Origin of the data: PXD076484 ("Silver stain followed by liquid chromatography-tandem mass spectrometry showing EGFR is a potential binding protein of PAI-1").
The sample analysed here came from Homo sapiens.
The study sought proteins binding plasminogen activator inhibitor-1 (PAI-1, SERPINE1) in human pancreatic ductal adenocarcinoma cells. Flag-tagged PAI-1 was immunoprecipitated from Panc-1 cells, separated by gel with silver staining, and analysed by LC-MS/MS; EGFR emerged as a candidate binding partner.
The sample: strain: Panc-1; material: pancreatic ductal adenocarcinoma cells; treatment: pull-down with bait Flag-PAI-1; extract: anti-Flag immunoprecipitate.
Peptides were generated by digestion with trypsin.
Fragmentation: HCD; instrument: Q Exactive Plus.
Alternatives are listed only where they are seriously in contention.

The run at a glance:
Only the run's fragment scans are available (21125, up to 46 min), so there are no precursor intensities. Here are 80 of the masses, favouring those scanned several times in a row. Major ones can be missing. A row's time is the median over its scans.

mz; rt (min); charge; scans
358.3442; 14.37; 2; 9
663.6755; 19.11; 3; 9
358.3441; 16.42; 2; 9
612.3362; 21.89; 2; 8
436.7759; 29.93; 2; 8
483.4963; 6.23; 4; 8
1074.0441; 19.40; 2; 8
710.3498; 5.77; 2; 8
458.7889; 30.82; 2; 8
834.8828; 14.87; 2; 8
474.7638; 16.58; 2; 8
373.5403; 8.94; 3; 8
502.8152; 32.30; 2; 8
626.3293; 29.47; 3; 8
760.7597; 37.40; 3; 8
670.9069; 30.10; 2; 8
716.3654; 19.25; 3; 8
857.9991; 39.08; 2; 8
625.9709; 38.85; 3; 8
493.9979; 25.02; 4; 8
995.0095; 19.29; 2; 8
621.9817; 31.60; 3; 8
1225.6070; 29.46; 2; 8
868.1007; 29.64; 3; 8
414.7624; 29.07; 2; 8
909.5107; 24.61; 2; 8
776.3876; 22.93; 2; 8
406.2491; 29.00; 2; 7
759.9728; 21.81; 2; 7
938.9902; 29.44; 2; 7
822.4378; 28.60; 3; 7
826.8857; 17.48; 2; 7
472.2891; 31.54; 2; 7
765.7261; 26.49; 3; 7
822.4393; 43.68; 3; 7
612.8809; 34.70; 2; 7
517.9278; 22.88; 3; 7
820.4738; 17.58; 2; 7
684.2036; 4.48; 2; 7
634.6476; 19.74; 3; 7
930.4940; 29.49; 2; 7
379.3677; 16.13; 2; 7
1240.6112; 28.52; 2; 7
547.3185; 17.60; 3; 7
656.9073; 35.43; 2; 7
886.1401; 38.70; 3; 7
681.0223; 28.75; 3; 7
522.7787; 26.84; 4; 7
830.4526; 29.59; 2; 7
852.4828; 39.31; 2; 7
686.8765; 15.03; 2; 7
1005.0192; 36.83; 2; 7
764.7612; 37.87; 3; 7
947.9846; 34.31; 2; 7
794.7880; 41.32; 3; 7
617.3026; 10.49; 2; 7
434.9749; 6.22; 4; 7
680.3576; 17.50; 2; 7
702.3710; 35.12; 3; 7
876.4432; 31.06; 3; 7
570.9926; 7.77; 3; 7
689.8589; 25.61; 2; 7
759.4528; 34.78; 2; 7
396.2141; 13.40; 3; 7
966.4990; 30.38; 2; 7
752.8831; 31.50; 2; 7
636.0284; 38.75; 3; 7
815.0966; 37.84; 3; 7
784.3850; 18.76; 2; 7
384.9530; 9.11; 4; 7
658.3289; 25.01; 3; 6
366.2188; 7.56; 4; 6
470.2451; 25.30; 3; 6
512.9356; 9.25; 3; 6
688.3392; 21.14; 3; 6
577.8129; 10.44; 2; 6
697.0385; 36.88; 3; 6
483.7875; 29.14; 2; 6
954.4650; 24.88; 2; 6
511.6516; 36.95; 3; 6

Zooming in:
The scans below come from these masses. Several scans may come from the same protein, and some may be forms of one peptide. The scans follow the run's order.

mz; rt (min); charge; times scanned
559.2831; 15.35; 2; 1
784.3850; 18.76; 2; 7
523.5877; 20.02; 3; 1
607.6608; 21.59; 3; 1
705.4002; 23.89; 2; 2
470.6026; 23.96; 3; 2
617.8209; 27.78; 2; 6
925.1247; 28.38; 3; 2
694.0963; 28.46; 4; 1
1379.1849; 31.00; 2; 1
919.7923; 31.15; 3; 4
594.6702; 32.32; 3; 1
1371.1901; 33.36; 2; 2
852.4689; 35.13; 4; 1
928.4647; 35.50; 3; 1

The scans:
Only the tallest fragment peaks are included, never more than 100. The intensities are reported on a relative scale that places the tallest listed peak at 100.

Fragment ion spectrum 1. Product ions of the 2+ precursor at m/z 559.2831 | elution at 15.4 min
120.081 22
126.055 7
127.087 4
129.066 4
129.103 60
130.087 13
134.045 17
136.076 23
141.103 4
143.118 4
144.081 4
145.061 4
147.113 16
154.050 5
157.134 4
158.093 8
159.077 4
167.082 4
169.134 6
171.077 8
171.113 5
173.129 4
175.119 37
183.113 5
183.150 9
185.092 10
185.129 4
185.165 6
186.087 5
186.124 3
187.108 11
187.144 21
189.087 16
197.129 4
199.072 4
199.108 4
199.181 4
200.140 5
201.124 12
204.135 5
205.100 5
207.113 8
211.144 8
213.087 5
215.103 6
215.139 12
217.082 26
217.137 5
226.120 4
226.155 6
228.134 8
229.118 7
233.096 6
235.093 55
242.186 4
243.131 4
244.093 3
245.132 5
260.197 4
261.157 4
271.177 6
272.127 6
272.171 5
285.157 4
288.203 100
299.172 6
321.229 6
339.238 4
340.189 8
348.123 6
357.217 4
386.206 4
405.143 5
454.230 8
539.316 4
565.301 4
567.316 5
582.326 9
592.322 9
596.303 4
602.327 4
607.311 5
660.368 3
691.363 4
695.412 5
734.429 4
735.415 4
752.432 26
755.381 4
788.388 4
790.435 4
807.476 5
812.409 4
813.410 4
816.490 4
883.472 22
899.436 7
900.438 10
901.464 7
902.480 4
Candidate sequences:
  KPLENLGMTD | high, 99%
Protein: Plasminogen activator inhibitor 1 (SERPINE1, P05121)
Identified fragments:
ion	m/z
y1	134.045
y2	235.093
b2	226.155
b3	339.238
b5	582.326
b6	695.412
b7	752.432
b8	883.472
y2-H2O	217.082
y3-H2O	348.123
y4-H2O	405.143
b3-H2O	321.229
b5-NH3	565.301
int(NLG)	285.157
int(PLE)	340.189
int(PLEN)	454.230
int(PLENL)	567.316

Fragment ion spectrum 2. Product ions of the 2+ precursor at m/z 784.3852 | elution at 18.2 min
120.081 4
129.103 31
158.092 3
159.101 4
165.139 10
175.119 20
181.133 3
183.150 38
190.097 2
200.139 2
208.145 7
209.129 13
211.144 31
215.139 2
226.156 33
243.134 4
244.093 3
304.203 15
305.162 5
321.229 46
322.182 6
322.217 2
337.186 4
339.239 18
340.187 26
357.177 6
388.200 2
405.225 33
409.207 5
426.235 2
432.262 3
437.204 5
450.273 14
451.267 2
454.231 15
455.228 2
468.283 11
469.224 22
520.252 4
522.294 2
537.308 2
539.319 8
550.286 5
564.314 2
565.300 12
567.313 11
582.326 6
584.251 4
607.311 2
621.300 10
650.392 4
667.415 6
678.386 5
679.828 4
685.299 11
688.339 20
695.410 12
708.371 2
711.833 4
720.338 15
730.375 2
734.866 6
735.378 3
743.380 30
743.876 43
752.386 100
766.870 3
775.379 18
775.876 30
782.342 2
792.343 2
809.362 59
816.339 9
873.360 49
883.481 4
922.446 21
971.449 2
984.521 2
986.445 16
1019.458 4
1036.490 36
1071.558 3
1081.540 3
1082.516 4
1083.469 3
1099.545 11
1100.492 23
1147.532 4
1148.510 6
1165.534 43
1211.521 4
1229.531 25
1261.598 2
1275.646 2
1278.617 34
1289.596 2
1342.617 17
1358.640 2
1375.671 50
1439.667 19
Compared with scan 1, this peptide measures about 450.20 Da heavier. Recurring here: that scan's b2, b3, b5, b6 and b8. Moved by the same mass: scan 1's y1 to 584.251 (y4 here), y2 to 685.299 (y5 here).
Candidate sequences:
  KPLENLGMTDM(+15.99)FR | high, 99%
Protein: Plasminogen activator inhibitor 1 (SERPINE1, P05121)
Identified fragments:
ion	m/z
y1	175.119
y3	469.224
y4	584.251
y5	685.299
y6	816.339
y7	873.360
y8	986.445
y9	1100.492
y10	1229.531
y11	1342.617
y12	1439.667
y12++	720.338
b2	226.156
b3	339.239
b4	468.283
b5	582.326
b6	695.410
b8	883.481
b9	984.521
b10	1099.545
y1-NH3	158.092
y2-NH3	305.162
y3-CH4SO	405.225
y4-CH4SO	520.252
y5-CH4SO	621.300
y7-CH4SO	809.362
y8-CH4SO	922.446
y9-CH4SO	1036.490
y9-NH3	1083.469
y10-CH4SO	1165.534
y10-H2O	1211.521
y11-CH4SO	1278.617
y12-CH4SO	1375.671
y12-CH4SO++	688.339
b2-H2O	208.145
b2-NH3	209.129
b3-H2O	321.229
b3-NH3	322.217
b4-H2O	450.273
b5-H2O	564.314
b5-NH3	565.300
b6-NH3	678.386
b10-H2O	1081.540
b10-NH3	1082.516
a6	667.415
a10	1071.558
precursor-CH4SO++	752.386
precursor-H2O++	775.379
precursor-NH3++	775.876
int(PLE)	340.187
int(LEN)	357.177
int(PLEN)	454.231
int(PLENL)	567.313
immonium F	120.081

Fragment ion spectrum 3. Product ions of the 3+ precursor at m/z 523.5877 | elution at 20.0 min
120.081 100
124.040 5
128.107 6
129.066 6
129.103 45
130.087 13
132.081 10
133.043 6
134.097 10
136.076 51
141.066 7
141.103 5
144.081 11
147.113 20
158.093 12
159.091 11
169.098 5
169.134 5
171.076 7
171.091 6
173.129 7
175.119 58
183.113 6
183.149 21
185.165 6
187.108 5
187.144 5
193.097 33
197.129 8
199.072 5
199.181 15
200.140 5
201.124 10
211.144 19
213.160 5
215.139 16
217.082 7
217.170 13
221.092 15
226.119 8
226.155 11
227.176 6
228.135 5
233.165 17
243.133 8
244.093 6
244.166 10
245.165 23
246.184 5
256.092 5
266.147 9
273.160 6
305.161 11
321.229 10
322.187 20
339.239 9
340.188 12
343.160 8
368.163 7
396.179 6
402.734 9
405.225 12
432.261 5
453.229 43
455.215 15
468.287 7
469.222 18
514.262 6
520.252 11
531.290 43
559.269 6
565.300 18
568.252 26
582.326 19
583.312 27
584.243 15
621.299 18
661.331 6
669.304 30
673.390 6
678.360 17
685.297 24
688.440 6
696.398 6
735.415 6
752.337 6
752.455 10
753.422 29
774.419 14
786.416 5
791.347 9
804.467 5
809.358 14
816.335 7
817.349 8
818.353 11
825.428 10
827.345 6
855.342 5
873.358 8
Relative to scan 2, the neutral mass is about 0.99 Da heavier. The peaks in common include that scan's b2, b3, b4, y1, y6 and y7. Moved by the same mass: that scan's b5 to 583.312, b6 to 696.398.
Candidate sequences:
  KPLEN(+0.98)LGM(+15.99)TDMFR | fairly high, 85%
  KPLEN(+0.98)LGMTDM(+15.99)FR | very low, 10%
The peaks do not settle the modification site.
Protein: Plasminogen activator inhibitor 1 (SERPINE1, P05121)
Identified fragments under the best match:
ion	m/z
y1	175.119
y2	322.187
y3	453.229
y4	568.252
y5	669.304
y6	816.335
y7	873.358
b2	226.155
b3	339.239
b4	468.287
b5	583.312
b6	696.398
b7	753.422
y1-NH3	158.093
y2-NH3	305.161
y6-CH4SO	752.337
y7-CH4SO	809.358
y7-H2O	855.342
b3-H2O	321.229
b5-H2O	565.300
b6-NH3++	340.188
b7-H2O	735.415
int(PLEN(+0.98))	455.215
immonium F	120.081

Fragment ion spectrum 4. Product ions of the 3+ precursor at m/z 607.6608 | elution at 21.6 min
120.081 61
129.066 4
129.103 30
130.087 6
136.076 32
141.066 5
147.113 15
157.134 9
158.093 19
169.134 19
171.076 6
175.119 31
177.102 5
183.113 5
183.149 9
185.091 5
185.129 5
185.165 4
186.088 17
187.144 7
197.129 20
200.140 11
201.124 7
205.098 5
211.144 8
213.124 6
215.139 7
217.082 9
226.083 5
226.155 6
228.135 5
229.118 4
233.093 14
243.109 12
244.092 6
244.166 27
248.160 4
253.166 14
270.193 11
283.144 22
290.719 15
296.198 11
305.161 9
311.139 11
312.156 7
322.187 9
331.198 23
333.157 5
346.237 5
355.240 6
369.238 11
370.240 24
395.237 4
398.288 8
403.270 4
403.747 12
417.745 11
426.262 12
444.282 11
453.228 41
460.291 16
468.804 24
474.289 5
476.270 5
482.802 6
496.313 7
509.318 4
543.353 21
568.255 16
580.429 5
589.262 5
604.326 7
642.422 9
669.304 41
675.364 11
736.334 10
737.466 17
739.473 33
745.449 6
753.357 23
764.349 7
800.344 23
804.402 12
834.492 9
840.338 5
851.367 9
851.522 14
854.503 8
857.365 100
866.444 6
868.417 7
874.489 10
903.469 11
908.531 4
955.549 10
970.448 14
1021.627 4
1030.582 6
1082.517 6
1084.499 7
Against scan 3, the neutral mass is about 252.22 Da heavier. Shared peaks include scan 3's y1, y2, y3, y4 and y5.
Candidate sequences:
  LRKPLENLGMTDMFR | fairly high, 90%
Protein: Plasminogen activator inhibitor 1 (SERPINE1, P05121)
Identified fragments:
ion	m/z
y1	175.119
y2	322.187
y3	453.228
y4	568.255
y5	669.304
y6	800.344
y7	857.365
y8	970.448
y9	1084.499
b2	270.193
b3	398.288
b6	737.466
b6++	369.238
b7++	426.262
b8++	482.802
y1-NH3	158.093
y2-NH3	305.161
y7-NH3	840.338
b2-NH3	253.166
b7-NH3	834.492
b7-NH3++	417.745
b8-NH3++	474.289
immonium F	120.081

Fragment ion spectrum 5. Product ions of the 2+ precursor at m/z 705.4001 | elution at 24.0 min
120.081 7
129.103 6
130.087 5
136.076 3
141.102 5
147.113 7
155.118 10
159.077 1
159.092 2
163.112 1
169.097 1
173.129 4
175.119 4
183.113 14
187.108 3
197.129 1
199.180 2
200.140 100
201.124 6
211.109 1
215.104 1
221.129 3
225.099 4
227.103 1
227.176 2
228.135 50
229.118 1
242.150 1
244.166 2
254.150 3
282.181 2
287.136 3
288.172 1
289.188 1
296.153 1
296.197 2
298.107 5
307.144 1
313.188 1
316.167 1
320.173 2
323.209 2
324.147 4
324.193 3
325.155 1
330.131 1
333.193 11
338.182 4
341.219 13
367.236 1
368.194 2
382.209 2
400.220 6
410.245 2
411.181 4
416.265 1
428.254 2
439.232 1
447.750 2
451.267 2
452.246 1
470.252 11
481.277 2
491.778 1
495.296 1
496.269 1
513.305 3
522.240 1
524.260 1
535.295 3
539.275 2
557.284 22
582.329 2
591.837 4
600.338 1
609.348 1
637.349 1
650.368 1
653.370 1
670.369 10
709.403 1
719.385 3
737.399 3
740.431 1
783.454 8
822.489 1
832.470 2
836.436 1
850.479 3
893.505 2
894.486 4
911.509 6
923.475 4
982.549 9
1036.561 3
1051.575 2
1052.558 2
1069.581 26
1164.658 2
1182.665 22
Candidate sequences:
  NILSAQLISHWK | high, 99%
Protein: Plasminogen activator inhibitor 1 (SERPINE1, P05121)
Identified fragments:
ion	m/z
y1	147.113
y2	333.193
y3	470.252
y4	557.284
y5	670.369
y6	783.454
y7	911.509
y8	982.549
y8++	491.778
y9	1069.581
y9++	535.295
y10	1182.665
y10++	591.837
b2	228.135
b3	341.219
b4	428.254
b7	740.431
y1-H2O	129.103
y1-NH3	130.087
y2-NH3	316.167
y4-H2O	539.275
y7-H2O	893.505
y7-NH3	894.486
y7-NH3++	447.750
y9-H2O	1051.575
y9-NH3	1052.558
y10-H2O	1164.658
b2-NH3	211.109
b3-H2O	323.209
b3-NH3	324.193
b4-H2O	410.245
b5-H2O	481.277
a2	200.140
int(SA)	159.077
int(LS-CO)	173.129
int(LS-H2O)	183.113
int(IL-CO)	199.180
int(LS)	201.124
int(SH)	225.099
int(IL)	227.176
int(QL)	242.150
int(SAQ)	287.136
int(HW-CO)	296.153
int(AQL)	313.188
int(ISH-H2O)	320.173
int(HW)	324.147
int(ISH)	338.182
int(LSAQ)	400.220
int(SHW)	411.181
int(LISH)	451.267
int(ISHW)	524.260
immonium W	159.092

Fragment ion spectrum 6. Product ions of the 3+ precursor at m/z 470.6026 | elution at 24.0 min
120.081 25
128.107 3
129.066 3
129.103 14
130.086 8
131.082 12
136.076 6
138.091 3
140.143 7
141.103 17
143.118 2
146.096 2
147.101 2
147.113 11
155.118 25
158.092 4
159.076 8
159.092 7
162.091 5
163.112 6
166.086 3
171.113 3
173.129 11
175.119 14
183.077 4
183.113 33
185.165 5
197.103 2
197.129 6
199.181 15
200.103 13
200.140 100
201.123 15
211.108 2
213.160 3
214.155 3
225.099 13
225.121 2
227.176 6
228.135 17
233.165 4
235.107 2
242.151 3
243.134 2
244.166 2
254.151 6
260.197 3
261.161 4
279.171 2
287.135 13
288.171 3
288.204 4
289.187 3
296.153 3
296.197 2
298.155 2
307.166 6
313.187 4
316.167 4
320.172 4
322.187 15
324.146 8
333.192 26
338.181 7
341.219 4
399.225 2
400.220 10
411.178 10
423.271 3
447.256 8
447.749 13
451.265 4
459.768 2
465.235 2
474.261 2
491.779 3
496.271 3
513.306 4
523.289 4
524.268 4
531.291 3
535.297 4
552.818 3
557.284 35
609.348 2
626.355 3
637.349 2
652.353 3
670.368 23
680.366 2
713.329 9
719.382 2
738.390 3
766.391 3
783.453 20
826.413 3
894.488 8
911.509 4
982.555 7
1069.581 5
The same neutral mass as scan 5, in a different charge state and at about the same time. Recurring here: scan 5's y4, y5, y6, y7, y8, y8++, y9 and y9++.
Candidate sequences:
  NILSAQLISHWK | high, 99%
Protein: Plasminogen activator inhibitor 1 (SERPINE1, P05121)
Identified fragments:
ion	m/z
y1	147.113
y2	333.192
y4	557.284
y5	670.368
y6	783.453
y7	911.509
y8	982.555
y8++	491.779
y9	1069.581
y9++	535.297
b2	228.135
b3	341.219
y1-H2O	129.103
y1-NH3	130.086
y2-NH3	316.167
y5-H2O	652.353
y7-NH3	894.488
y7-H2O++	447.256
y7-NH3++	447.749
b2-NH3	211.108
a2	200.140
int(SAQ)	287.135
int(AQL)	313.187
int(ISH-H2O)	320.172
int(ISH)	338.181
int(LSAQ)	400.220
int(SHW)	411.178
int(LISH)	451.265
immonium W	159.092

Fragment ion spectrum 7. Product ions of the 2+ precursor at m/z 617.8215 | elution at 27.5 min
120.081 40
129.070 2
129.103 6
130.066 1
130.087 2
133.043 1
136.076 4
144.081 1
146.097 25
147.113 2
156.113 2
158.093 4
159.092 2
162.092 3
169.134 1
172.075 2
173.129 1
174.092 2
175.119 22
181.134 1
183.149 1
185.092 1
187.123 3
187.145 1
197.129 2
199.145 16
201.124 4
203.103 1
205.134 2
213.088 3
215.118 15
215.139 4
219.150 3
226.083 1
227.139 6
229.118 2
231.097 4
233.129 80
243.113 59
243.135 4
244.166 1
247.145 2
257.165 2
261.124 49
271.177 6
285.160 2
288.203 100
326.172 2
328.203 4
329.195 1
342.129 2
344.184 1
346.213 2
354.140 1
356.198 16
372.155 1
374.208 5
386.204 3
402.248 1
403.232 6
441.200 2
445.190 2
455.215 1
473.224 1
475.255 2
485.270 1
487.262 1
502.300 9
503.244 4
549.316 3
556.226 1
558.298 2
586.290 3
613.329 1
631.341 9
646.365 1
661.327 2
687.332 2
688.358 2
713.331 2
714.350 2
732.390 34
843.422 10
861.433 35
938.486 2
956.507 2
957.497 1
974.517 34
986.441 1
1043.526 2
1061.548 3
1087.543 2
Candidate sequences:
  (+26.02)-FSLETEVDLR | fairly high, 90%
Protein: Plasminogen activator inhibitor 1 (SERPINE1, P05121)
Identified fragments:
ion	m/z
y1	175.119
y2	288.203
y3	403.232
y4	502.300
y5	631.341
y6	732.390
y7	861.433
y8	974.517
y9	1061.548
b1	174.092
b2	261.124
b3	374.208
y1-NH3	158.093
y2-NH3	271.177
y3-NH3	386.204
y4-NH3	485.270
y5-H2O	613.329
y7-H2O	843.422
y8-H2O	956.507
y8-NH3	957.497
b2-H2O	243.113
b3-H2O	356.198
b5-H2O	586.290
a1	146.097
a2	233.129
a3	346.213
int(SL-CO)	173.129
int(SL)	201.124
int(ET-CO)	203.103
int(ET-H2O)	213.088
int(LE-CO)	215.139
int(EV)	229.118
int(ET)	231.097
int(LE)	243.135
int(LET-H2O)	326.172
int(LET)	344.184
int(LETE)	473.224
immonium F	120.081

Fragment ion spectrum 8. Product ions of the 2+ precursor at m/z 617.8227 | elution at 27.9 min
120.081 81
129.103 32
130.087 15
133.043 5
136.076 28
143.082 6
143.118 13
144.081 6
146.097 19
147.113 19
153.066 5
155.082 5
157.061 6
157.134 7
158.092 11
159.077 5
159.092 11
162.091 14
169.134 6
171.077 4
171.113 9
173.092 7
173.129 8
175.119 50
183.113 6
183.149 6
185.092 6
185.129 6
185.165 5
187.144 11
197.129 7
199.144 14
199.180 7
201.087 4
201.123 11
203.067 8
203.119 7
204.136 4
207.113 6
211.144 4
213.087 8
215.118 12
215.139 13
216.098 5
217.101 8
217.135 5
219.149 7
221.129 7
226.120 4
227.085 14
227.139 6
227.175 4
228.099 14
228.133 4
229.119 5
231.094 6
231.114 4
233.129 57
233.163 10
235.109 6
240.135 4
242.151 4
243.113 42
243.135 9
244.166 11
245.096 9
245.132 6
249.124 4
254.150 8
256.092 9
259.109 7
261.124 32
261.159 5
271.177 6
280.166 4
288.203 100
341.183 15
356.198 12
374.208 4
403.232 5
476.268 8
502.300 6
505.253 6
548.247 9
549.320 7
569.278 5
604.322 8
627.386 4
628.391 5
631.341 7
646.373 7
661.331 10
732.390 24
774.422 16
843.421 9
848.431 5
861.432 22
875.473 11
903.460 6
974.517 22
The same precursor as scan 7 and at about the same time. The peaks in common include scan 7's y1, y2, y3, y4, y5, y6, y7 and y8.
Candidate sequences:
  (+26.02)-FSLETEVDLR | fairly high, 85%
Protein: Plasminogen activator inhibitor 1 (SERPINE1, P05121)
Identified fragments:
ion	m/z
y1	175.119
y2	288.203
y3	403.232
y4	502.300
y5	631.341
y6	732.390
y7	861.432
y8	974.517
b2	261.124
b3	374.208
y1-NH3	158.092
y2-NH3	271.177
y7-H2O	843.421
b2-H2O	243.113
b3-H2O	356.198
a1	146.097
a2	233.129
int(SL-CO)	173.129
int(SL-H2O)	183.113
int(SL)	201.123
int(LE-CO)	215.139
int(EV)	229.119
int(LE)	243.135
immonium F	120.081

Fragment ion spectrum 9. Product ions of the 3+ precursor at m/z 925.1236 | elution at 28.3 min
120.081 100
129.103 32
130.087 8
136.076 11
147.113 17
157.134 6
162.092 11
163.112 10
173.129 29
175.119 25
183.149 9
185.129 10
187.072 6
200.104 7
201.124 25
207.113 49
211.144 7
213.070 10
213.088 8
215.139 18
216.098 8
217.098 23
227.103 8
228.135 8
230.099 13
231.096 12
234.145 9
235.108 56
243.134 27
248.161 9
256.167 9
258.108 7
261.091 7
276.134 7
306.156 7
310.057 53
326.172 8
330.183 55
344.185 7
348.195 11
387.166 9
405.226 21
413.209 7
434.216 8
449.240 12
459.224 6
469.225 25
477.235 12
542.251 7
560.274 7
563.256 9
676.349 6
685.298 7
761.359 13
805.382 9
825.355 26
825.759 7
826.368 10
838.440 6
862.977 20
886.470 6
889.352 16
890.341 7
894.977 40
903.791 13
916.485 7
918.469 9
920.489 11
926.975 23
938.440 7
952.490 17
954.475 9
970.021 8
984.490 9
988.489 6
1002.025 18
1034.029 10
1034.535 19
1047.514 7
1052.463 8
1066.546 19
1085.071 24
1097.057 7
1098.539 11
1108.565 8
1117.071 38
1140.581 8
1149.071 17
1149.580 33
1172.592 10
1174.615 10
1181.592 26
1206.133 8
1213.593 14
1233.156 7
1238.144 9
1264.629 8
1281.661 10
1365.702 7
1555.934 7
Against scan 2, the neutral mass is about 1205.59 Da heavier. Recurring here: scan 2's y1, y3 and y5.
Candidate sequences:
  FSLETEVDLRKPLENLGM(+15.99)TDM(+15.99)FR | high, 99%
Protein: Plasminogen activator inhibitor 1 (SERPINE1, P05121)
Identified fragments:
ion	m/z
y1	175.119
y3	469.225
y5	685.298
y7	889.352
y15++	926.975
y16++	984.490
y17++	1034.029
y18++	1098.539
y19++	1149.071
y20++	1213.593
b2	235.108
b3	348.195
b4	477.235
b15++	886.470
y3-CH4SO	405.226
y7-CH4SO	825.355
y8-CH4SO	938.440
y15-CH4SO++	894.977
y15-NH3++	918.469
y16-CH4SO++	952.490
y17-CH4SO++	1002.025
y18-CH4SO++	1066.546
y19-CH4SO++	1117.071
y20-CH4SO++	1181.592
b2-H2O	217.098
b3-H2O	330.183
b4-H2O	459.224
b5-H2O	560.274
b10-H2O	1172.592
a2	207.113
a4	449.240
precursor-CH4SO+++	903.791
int(LET-H2O)	326.172
int(LET)	344.185
immonium F	120.081
y17++ isotope	1034.535
y19++ isotope	1149.580

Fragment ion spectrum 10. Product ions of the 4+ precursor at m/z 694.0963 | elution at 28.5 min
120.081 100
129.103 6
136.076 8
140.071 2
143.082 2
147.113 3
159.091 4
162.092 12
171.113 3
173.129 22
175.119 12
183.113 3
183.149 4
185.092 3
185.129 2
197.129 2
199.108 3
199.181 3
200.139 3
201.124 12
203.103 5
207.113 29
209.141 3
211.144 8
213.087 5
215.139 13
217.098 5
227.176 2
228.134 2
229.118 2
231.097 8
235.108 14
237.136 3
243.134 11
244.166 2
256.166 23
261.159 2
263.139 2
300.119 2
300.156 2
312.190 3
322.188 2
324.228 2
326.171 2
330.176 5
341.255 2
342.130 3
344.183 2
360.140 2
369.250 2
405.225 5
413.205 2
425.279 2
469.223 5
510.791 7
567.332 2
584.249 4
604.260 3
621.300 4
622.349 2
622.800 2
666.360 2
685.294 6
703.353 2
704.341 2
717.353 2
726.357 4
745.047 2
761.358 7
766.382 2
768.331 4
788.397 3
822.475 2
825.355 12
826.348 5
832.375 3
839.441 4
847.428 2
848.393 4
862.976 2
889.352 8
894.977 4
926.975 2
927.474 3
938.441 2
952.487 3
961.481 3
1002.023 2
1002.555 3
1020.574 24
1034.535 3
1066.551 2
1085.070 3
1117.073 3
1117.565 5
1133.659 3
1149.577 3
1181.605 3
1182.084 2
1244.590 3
The same neutral mass as scan 9, in a different charge state and at about the same time. Shared peaks include that scan's b2, y1, y3, y5, y7 and y15++.
Candidate sequences:
  FSLETEVDLRKPLENLGM(+15.99)TDM(+15.99)FR | fairly high, 90%
Protein: Plasminogen activator inhibitor 1 (SERPINE1, P05121)
Identified fragments:
ion	m/z
y1	175.119
y2	322.188
y3	469.223
y4	584.249
y5	685.294
y7	889.352
y15++	926.975
y19+++	766.382
b2	235.108
y3-CH4SO	405.225
y5-CH4SO	621.300
y6-CH4SO	768.331
y7-CH4SO	825.355
y8-CH4SO	938.441
y15-CH4SO++	894.977
b2-H2O	217.098
a2	207.113
int(LET-H2O)	326.171
int(ETE-H2O)	342.130
int(LET)	344.183
int(ETE)	360.140
immonium F	120.081
y15++ isotope	927.474
Probably co-isolated: AAILPTSIFLTNK (2+), giving b2 143.082, y1 147.113, b3 256.166, b4 369.250, y7 822.475, y9 1020.574, y10 1133.659

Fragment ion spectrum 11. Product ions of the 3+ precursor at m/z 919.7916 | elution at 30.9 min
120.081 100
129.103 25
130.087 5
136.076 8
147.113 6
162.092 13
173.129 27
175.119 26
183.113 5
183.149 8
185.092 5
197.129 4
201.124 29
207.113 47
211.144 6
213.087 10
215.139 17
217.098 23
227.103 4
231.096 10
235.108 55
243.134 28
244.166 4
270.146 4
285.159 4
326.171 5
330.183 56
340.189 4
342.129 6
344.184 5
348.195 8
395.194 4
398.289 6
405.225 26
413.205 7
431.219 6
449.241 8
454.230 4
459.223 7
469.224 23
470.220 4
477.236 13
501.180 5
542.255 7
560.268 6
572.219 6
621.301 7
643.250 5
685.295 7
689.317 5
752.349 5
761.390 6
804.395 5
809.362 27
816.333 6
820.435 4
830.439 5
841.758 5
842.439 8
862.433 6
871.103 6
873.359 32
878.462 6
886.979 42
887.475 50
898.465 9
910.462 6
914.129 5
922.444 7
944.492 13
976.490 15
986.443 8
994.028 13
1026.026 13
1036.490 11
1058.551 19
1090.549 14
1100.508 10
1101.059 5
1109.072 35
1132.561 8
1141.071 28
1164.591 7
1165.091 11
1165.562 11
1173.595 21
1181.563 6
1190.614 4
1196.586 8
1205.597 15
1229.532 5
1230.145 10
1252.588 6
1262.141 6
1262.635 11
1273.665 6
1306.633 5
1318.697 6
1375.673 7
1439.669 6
Compared with scan 9, this peptide measures about 16.00 Da lighter. Shared peaks include scan 9's b2, b3, b4, y1, y3 and y5. Shifted by that mass, divided by the ion's charge: that scan's y7 to 873.359, y16++ to 976.490, y17++ to 1026.026, y18++ to 1090.549, y19++ to 1141.071.
Candidate sequences:
  FSLETEVDLRKPLENLGMTDM(+15.99)FR | high, 99%
Protein: Plasminogen activator inhibitor 1 (SERPINE1, P05121)
Identified fragments:
ion	m/z
y1	175.119
y3	469.224
y5	685.295
y6	816.333
y7	873.359
y8	986.443
y10	1229.532
y12	1439.669
y14++	862.433
y16++	976.490
y17++	1026.026
y18++	1090.549
y19++	1141.071
y20++	1205.597
y21++	1262.141
y21+++	841.758
b2	235.108
b3	348.195
b4	477.236
b10	1190.614
b11	1318.697
y3-CH4SO	405.225
y5-CH4SO	621.301
y7-CH4SO	809.362
y8-CH4SO	922.444
y9-CH4SO	1036.490
y12-CH4SO	1375.673
y14-CH4SO++	830.439
y15-NH3++	910.462
y16-CH4SO++	944.492
y17-CH4SO++	994.028
y18-CH4SO++	1058.551
y19-CH4SO++	1109.072
y19-NH3++	1132.561
y20-H2O++	1196.586
b2-H2O	217.098
b3-H2O	330.183
b4-H2O	459.223
b5-H2O	560.268
b6-H2O	689.317
b10-NH3	1173.595
b14-H2O++	820.435
a2	207.113
a4	449.241
precursor-CH4SO+++	898.465
precursor-NH3+++	914.129
int(SL-CO)	173.129
int(SL-H2O)	183.113
int(PL-CO)	183.149
int(SL)	201.124
int(PL)	211.144
int(ET-H2O)	213.087
int(LE-CO)	215.139
int(ET)	231.096
int(LE)	243.134
int(LET-H2O)	326.171
int(PLE)	340.189
int(LET)	344.184
int(LRK)	398.289
int(PLEN)	454.230
immonium F	120.081
y21++ isotope	1262.635

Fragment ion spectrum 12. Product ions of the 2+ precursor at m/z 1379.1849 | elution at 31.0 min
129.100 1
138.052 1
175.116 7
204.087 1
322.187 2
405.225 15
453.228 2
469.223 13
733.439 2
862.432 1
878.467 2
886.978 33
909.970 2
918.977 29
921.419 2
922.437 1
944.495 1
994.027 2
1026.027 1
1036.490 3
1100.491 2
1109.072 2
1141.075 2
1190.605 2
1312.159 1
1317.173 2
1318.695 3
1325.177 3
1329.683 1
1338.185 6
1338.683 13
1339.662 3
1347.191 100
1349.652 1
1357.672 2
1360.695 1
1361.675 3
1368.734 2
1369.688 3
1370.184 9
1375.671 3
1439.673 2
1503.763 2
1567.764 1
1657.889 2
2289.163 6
Same neutral mass as scan 11, in a different charge state and at about the same time. Shared peaks include that scan's b10, b11, y1, y3, y12, y14++, y17++ and y19++.
Candidate sequences:
  FSLETEVDLRKPLENLGMTDM(+15.99)FR | medium, 80%
  FSLETEVDLRKPLENLGM(+15.99)TDMFR | very low, 10%
The peaks do not settle the modification site.
Protein: Plasminogen activator inhibitor 1 (SERPINE1, P05121)
Identified fragments under the best match:
ion	m/z
y1	175.116
y2	322.187
y3	469.223
y9	1100.491
y12	1439.673
y13	1567.764
y14++	862.432
y15++	918.977
y17++	1026.027
y19++	1141.075
b8	921.419
b10	1190.605
b11	1318.695
b14	1657.889
b20	2289.163
y3-CH4SO	405.225
y9-CH4SO	1036.490
y12-CH4SO	1375.671
y13-CH4SO	1503.763
y15-CH4SO++	886.978
y15-H2O++	909.970
y17-CH4SO++	994.027
y19-CH4SO++	1109.072
precursor-CH4SO++	1347.191
precursor-H2O++	1370.184

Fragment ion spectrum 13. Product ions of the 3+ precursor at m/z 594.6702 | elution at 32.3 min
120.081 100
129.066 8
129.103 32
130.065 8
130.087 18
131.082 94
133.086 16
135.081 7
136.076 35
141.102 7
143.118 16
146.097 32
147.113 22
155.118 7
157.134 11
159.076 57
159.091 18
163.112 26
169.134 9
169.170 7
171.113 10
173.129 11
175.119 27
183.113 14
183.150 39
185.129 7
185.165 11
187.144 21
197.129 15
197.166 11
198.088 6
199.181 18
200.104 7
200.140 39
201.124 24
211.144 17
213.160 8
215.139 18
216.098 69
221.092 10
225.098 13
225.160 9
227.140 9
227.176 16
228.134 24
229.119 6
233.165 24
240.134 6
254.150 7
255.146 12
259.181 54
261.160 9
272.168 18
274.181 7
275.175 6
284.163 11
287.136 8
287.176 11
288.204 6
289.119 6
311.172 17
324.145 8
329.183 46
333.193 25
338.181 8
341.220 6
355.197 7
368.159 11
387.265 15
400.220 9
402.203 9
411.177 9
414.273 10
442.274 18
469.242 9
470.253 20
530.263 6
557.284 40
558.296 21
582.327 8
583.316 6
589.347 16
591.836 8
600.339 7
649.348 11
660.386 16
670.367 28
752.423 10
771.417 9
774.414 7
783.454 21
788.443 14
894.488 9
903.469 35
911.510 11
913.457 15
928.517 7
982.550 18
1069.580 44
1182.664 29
Relative to scan 6, this peptide measures about 372.20 Da heavier. Shared peaks include that scan's y1, y2, y4, y5, y6, y7, y8 and y9. Moved by the same mass: scan 6's b2 to 600.339 (b6 here).
Candidate sequences:
  SALTNILSAQLISHWK | high, 99%
Protein: Plasminogen activator inhibitor 1 (SERPINE1, P05121)
Identified fragments:
ion	m/z
y1	147.113
y2	333.193
y3	470.253
y4	557.284
y5	670.367
y6	783.454
y7	911.510
y8	982.550
y9	1069.580
y10	1182.664
y10++	591.836
b2	159.076
b6	600.339
y1-H2O	129.103
y1-NH3	130.087
y7-NH3	894.488
b3-H2O	254.150
b4-H2O	355.197
b5-H2O	469.242
b6-H2O	582.327
a2	131.082
int(SAQ)	287.136
int(LTN-H2O)	311.172
int(LTN)	329.183
int(ISH)	338.181
int(NIL)	341.220
int(ALTN)	400.220
int(SHW)	411.177
immonium W	159.091

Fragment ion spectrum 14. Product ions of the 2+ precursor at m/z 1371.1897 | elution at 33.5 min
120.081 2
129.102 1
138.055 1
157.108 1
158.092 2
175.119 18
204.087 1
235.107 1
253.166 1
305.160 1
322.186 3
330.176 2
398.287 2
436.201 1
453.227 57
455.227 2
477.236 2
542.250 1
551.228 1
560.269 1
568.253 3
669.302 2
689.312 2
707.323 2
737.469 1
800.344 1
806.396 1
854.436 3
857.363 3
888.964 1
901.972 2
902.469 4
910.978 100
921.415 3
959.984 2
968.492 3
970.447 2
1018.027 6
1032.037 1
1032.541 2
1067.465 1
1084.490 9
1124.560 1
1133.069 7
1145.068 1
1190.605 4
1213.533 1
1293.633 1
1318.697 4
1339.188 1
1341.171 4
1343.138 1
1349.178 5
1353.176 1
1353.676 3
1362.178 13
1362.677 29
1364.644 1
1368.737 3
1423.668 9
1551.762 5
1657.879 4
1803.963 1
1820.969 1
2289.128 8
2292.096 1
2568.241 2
Relative to scan 11, the neutral mass is about 15.99 Da lighter. Shared peaks include scan 11's b2, b4, b10, b11 and y1. Moved by the same mass: scan 11's y3 to 453.227, y5 to 669.302, y6 to 800.344, y7 to 857.363, y8 to 970.447.
Candidate sequences:
  FSLETEVDLRKPLENLGMTDMFR | high, 99%
Protein: Plasminogen activator inhibitor 1 (SERPINE1, P05121)
Identified fragments:
ion	m/z
y1	175.119
y2	322.186
y3	453.227
y4	568.253
y5	669.302
y6	800.344
y7	857.363
y8	970.447
y9	1084.490
y10	1213.533
y12	1423.668
y13	1551.762
y14++	854.436
y15++	910.978
y16++	968.492
y17++	1018.027
y19++	1133.069
b2	235.107
b4	477.236
b6	707.323
b7	806.396
b8	921.415
b10	1190.605
b11	1318.697
b14	1657.879
b20	2289.128
b20++	1145.068
y1-H2O	157.108
y1-NH3	158.092
y2-NH3	305.160
y3-NH3	436.201
y4-NH3	551.228
y9-NH3	1067.465
y15-H2O++	901.972
y15-NH3++	902.469
y16-NH3++	959.984
y19-NH3++	1124.560
b5-H2O	560.269
b6-H2O	689.312
precursor-H2O++	1362.178
precursor-NH3++	1362.677
int(LRK)	398.287
immonium F	120.081

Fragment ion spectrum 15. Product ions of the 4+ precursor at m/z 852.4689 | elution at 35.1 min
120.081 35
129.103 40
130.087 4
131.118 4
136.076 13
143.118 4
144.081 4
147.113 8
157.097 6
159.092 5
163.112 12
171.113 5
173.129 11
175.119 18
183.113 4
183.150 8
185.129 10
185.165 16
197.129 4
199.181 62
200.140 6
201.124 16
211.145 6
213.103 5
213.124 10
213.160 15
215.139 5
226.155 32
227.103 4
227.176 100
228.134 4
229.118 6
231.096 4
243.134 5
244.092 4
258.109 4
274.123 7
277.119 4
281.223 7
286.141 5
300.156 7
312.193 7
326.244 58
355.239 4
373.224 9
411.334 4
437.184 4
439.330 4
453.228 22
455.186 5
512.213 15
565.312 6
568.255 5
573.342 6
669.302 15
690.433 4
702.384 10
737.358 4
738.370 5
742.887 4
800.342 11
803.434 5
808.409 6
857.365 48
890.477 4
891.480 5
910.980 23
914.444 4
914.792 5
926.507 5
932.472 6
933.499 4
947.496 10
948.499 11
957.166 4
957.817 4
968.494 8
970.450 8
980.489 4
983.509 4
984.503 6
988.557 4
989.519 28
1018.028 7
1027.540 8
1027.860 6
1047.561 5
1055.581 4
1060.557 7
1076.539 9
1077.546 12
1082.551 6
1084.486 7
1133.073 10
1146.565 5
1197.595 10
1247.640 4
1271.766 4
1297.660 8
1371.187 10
Candidate sequences:
  LLVLPKFSLETEVDLRKPLENLGMTDMFR selected as M+2 | high, 99%
Protein: Plasminogen activator inhibitor 1 (SERPINE1, P05121)
Identified fragments:
ion	m/z
y1	175.119
y3	453.228
y4	568.255
y5	669.302
y6	800.342
y7	857.365
y8	970.450
y9	1084.486
y15++	910.980
y16++	968.494
y17++	1018.028
y18++	1082.551
y19++	1133.073
y20++	1197.595
y22++	1297.660
y23++	1371.187
y24+++	957.166
y25+++	989.519
b2	227.176
b3	326.244
b4	439.330
a2	199.181
a4	411.334
int(LG-CO)	143.118
int(LG)	171.113
int(SL-CO)	173.129
int(SL-H2O)	183.113
int(LP-CO)	183.150
int(LV-CO)	185.165
int(NL-CO)	200.140
int(SL)	201.124
int(LP)	211.145
int(LV)	213.160
int(LE-CO)	215.139
int(PK)	226.155
int(NL)	228.134
int(EV)	229.118
int(ET)	231.096
int(LE)	243.134
int(EN)	244.092
int(PKF)	373.224
int(PKFSL)	573.342
int(PKFSLE)	702.384
immonium F	120.081

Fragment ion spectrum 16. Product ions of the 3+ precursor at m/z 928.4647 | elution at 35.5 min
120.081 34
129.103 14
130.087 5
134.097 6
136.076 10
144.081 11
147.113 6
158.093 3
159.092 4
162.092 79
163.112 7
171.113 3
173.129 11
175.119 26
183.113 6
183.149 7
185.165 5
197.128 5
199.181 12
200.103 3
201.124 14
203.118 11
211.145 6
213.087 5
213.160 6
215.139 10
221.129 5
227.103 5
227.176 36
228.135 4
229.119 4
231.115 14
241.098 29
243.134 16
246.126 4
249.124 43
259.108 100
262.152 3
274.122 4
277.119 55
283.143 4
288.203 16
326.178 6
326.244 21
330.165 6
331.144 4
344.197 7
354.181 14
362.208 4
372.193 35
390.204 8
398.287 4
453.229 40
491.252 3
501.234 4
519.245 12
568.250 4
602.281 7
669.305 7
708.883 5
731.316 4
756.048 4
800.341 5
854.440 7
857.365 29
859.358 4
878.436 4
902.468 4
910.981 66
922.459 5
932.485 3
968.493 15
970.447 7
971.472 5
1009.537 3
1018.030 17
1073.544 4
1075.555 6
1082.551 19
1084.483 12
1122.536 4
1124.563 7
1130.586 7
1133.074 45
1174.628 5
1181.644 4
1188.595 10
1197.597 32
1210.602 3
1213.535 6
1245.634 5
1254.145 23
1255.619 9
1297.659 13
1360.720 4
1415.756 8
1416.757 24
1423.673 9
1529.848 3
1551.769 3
Against scan 14, the neutral mass is about 42.01 Da heavier. Recurring here: that scan's y10, y12, y13, y14++, y15++, y16++, y17++ and y19++. Shifted by that mass: that scan's b2 to 277.119, b4 to 519.245, b11 to 1360.720.
Candidate sequences:
  (+42.01)-FSLETEVDLRKPLENLGMTDMFR | fairly high, 85%
Protein: Plasminogen activator inhibitor 1 (SERPINE1, P05121)
Identified fragments:
ion	m/z
y1	175.119
y3	453.229
y4	568.250
y5	669.305
y6	800.341
y7	857.365
y8	970.447
y9	1084.483
y10	1213.535
y12	1423.673
y13	1551.769
y14++	854.440
y15++	910.981
y16++	968.493
y17++	1018.030
y18++	1082.551
y19++	1133.074
y20++	1197.597
y21++	1254.145
y22++	1297.659
b2	277.119
b3	390.204
b4	519.245
b11	1360.720
y1-NH3	158.093
y15-NH3++	902.468
y18-H2O++	1073.544
y19-NH3++	1124.563
y20-H2O++	1188.595
y21-NH3++	1245.634
b2-H2O	259.108
b3-H2O	372.193
b4-H2O	501.234
b5-H2O	602.281
a1	162.092
a2	249.124
a3	362.208
a4	491.252
precursor-H2O+++	922.459
int(LG)	171.113
int(SL-CO)	173.129
int(SL-H2O)	183.113
int(PL-CO)	183.149
int(SL)	201.124
int(PL)	211.145
int(LE-CO)	215.139
int(NL)	228.135
int(EV)	229.119
int(LE)	243.134
int(SLE)	330.165
int(LRK)	398.287
immonium F	120.081

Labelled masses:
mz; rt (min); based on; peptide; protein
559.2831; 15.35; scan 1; KPLENLGMTD; SERPINE1
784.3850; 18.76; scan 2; KPLENLGMTDM(+15.99)FR; SERPINE1
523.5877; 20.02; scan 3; KPLEN(+0.98)LGM(+15.99)TDMFR (site uncertain); SERPINE1
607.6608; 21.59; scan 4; LRKPLENLGMTDMFR; SERPINE1
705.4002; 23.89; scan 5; NILSAQLISHWK; SERPINE1
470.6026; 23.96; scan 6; NILSAQLISHWK; SERPINE1
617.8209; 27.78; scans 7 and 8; (+26.02)-FSLETEVDLR; SERPINE1
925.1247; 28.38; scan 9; FSLETEVDLRKPLENLGM(+15.99)TDM(+15.99)FR; SERPINE1
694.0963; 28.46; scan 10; FSLETEVDLRKPLENLGM(+15.99)TDM(+15.99)FR; SERPINE1
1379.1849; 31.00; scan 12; FSLETEVDLRKPLENLGMTDM(+15.99)FR (site uncertain); SERPINE1
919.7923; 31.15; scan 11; FSLETEVDLRKPLENLGMTDM(+15.99)FR; SERPINE1
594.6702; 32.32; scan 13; SALTNILSAQLISHWK; SERPINE1
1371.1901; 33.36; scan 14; FSLETEVDLRKPLENLGMTDMFR; SERPINE1
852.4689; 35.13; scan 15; LLVLPKFSLETEVDLRKPLENLGMTDMFR selected as M+2; SERPINE1
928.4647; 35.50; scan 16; (+42.01)-FSLETEVDLRKPLENLGMTDMFR; SERPINE1

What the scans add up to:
- Scans 1, 2, 3, 4, 5, 6, 7, 8, 9, 10, 11, 12, 13, 14, 15 and 16: 8 peptides of Plasminogen activator inhibitor 1 (SERPINE1, P05121). These scans cover residues 271-286 and 295-323 of its 402 residues.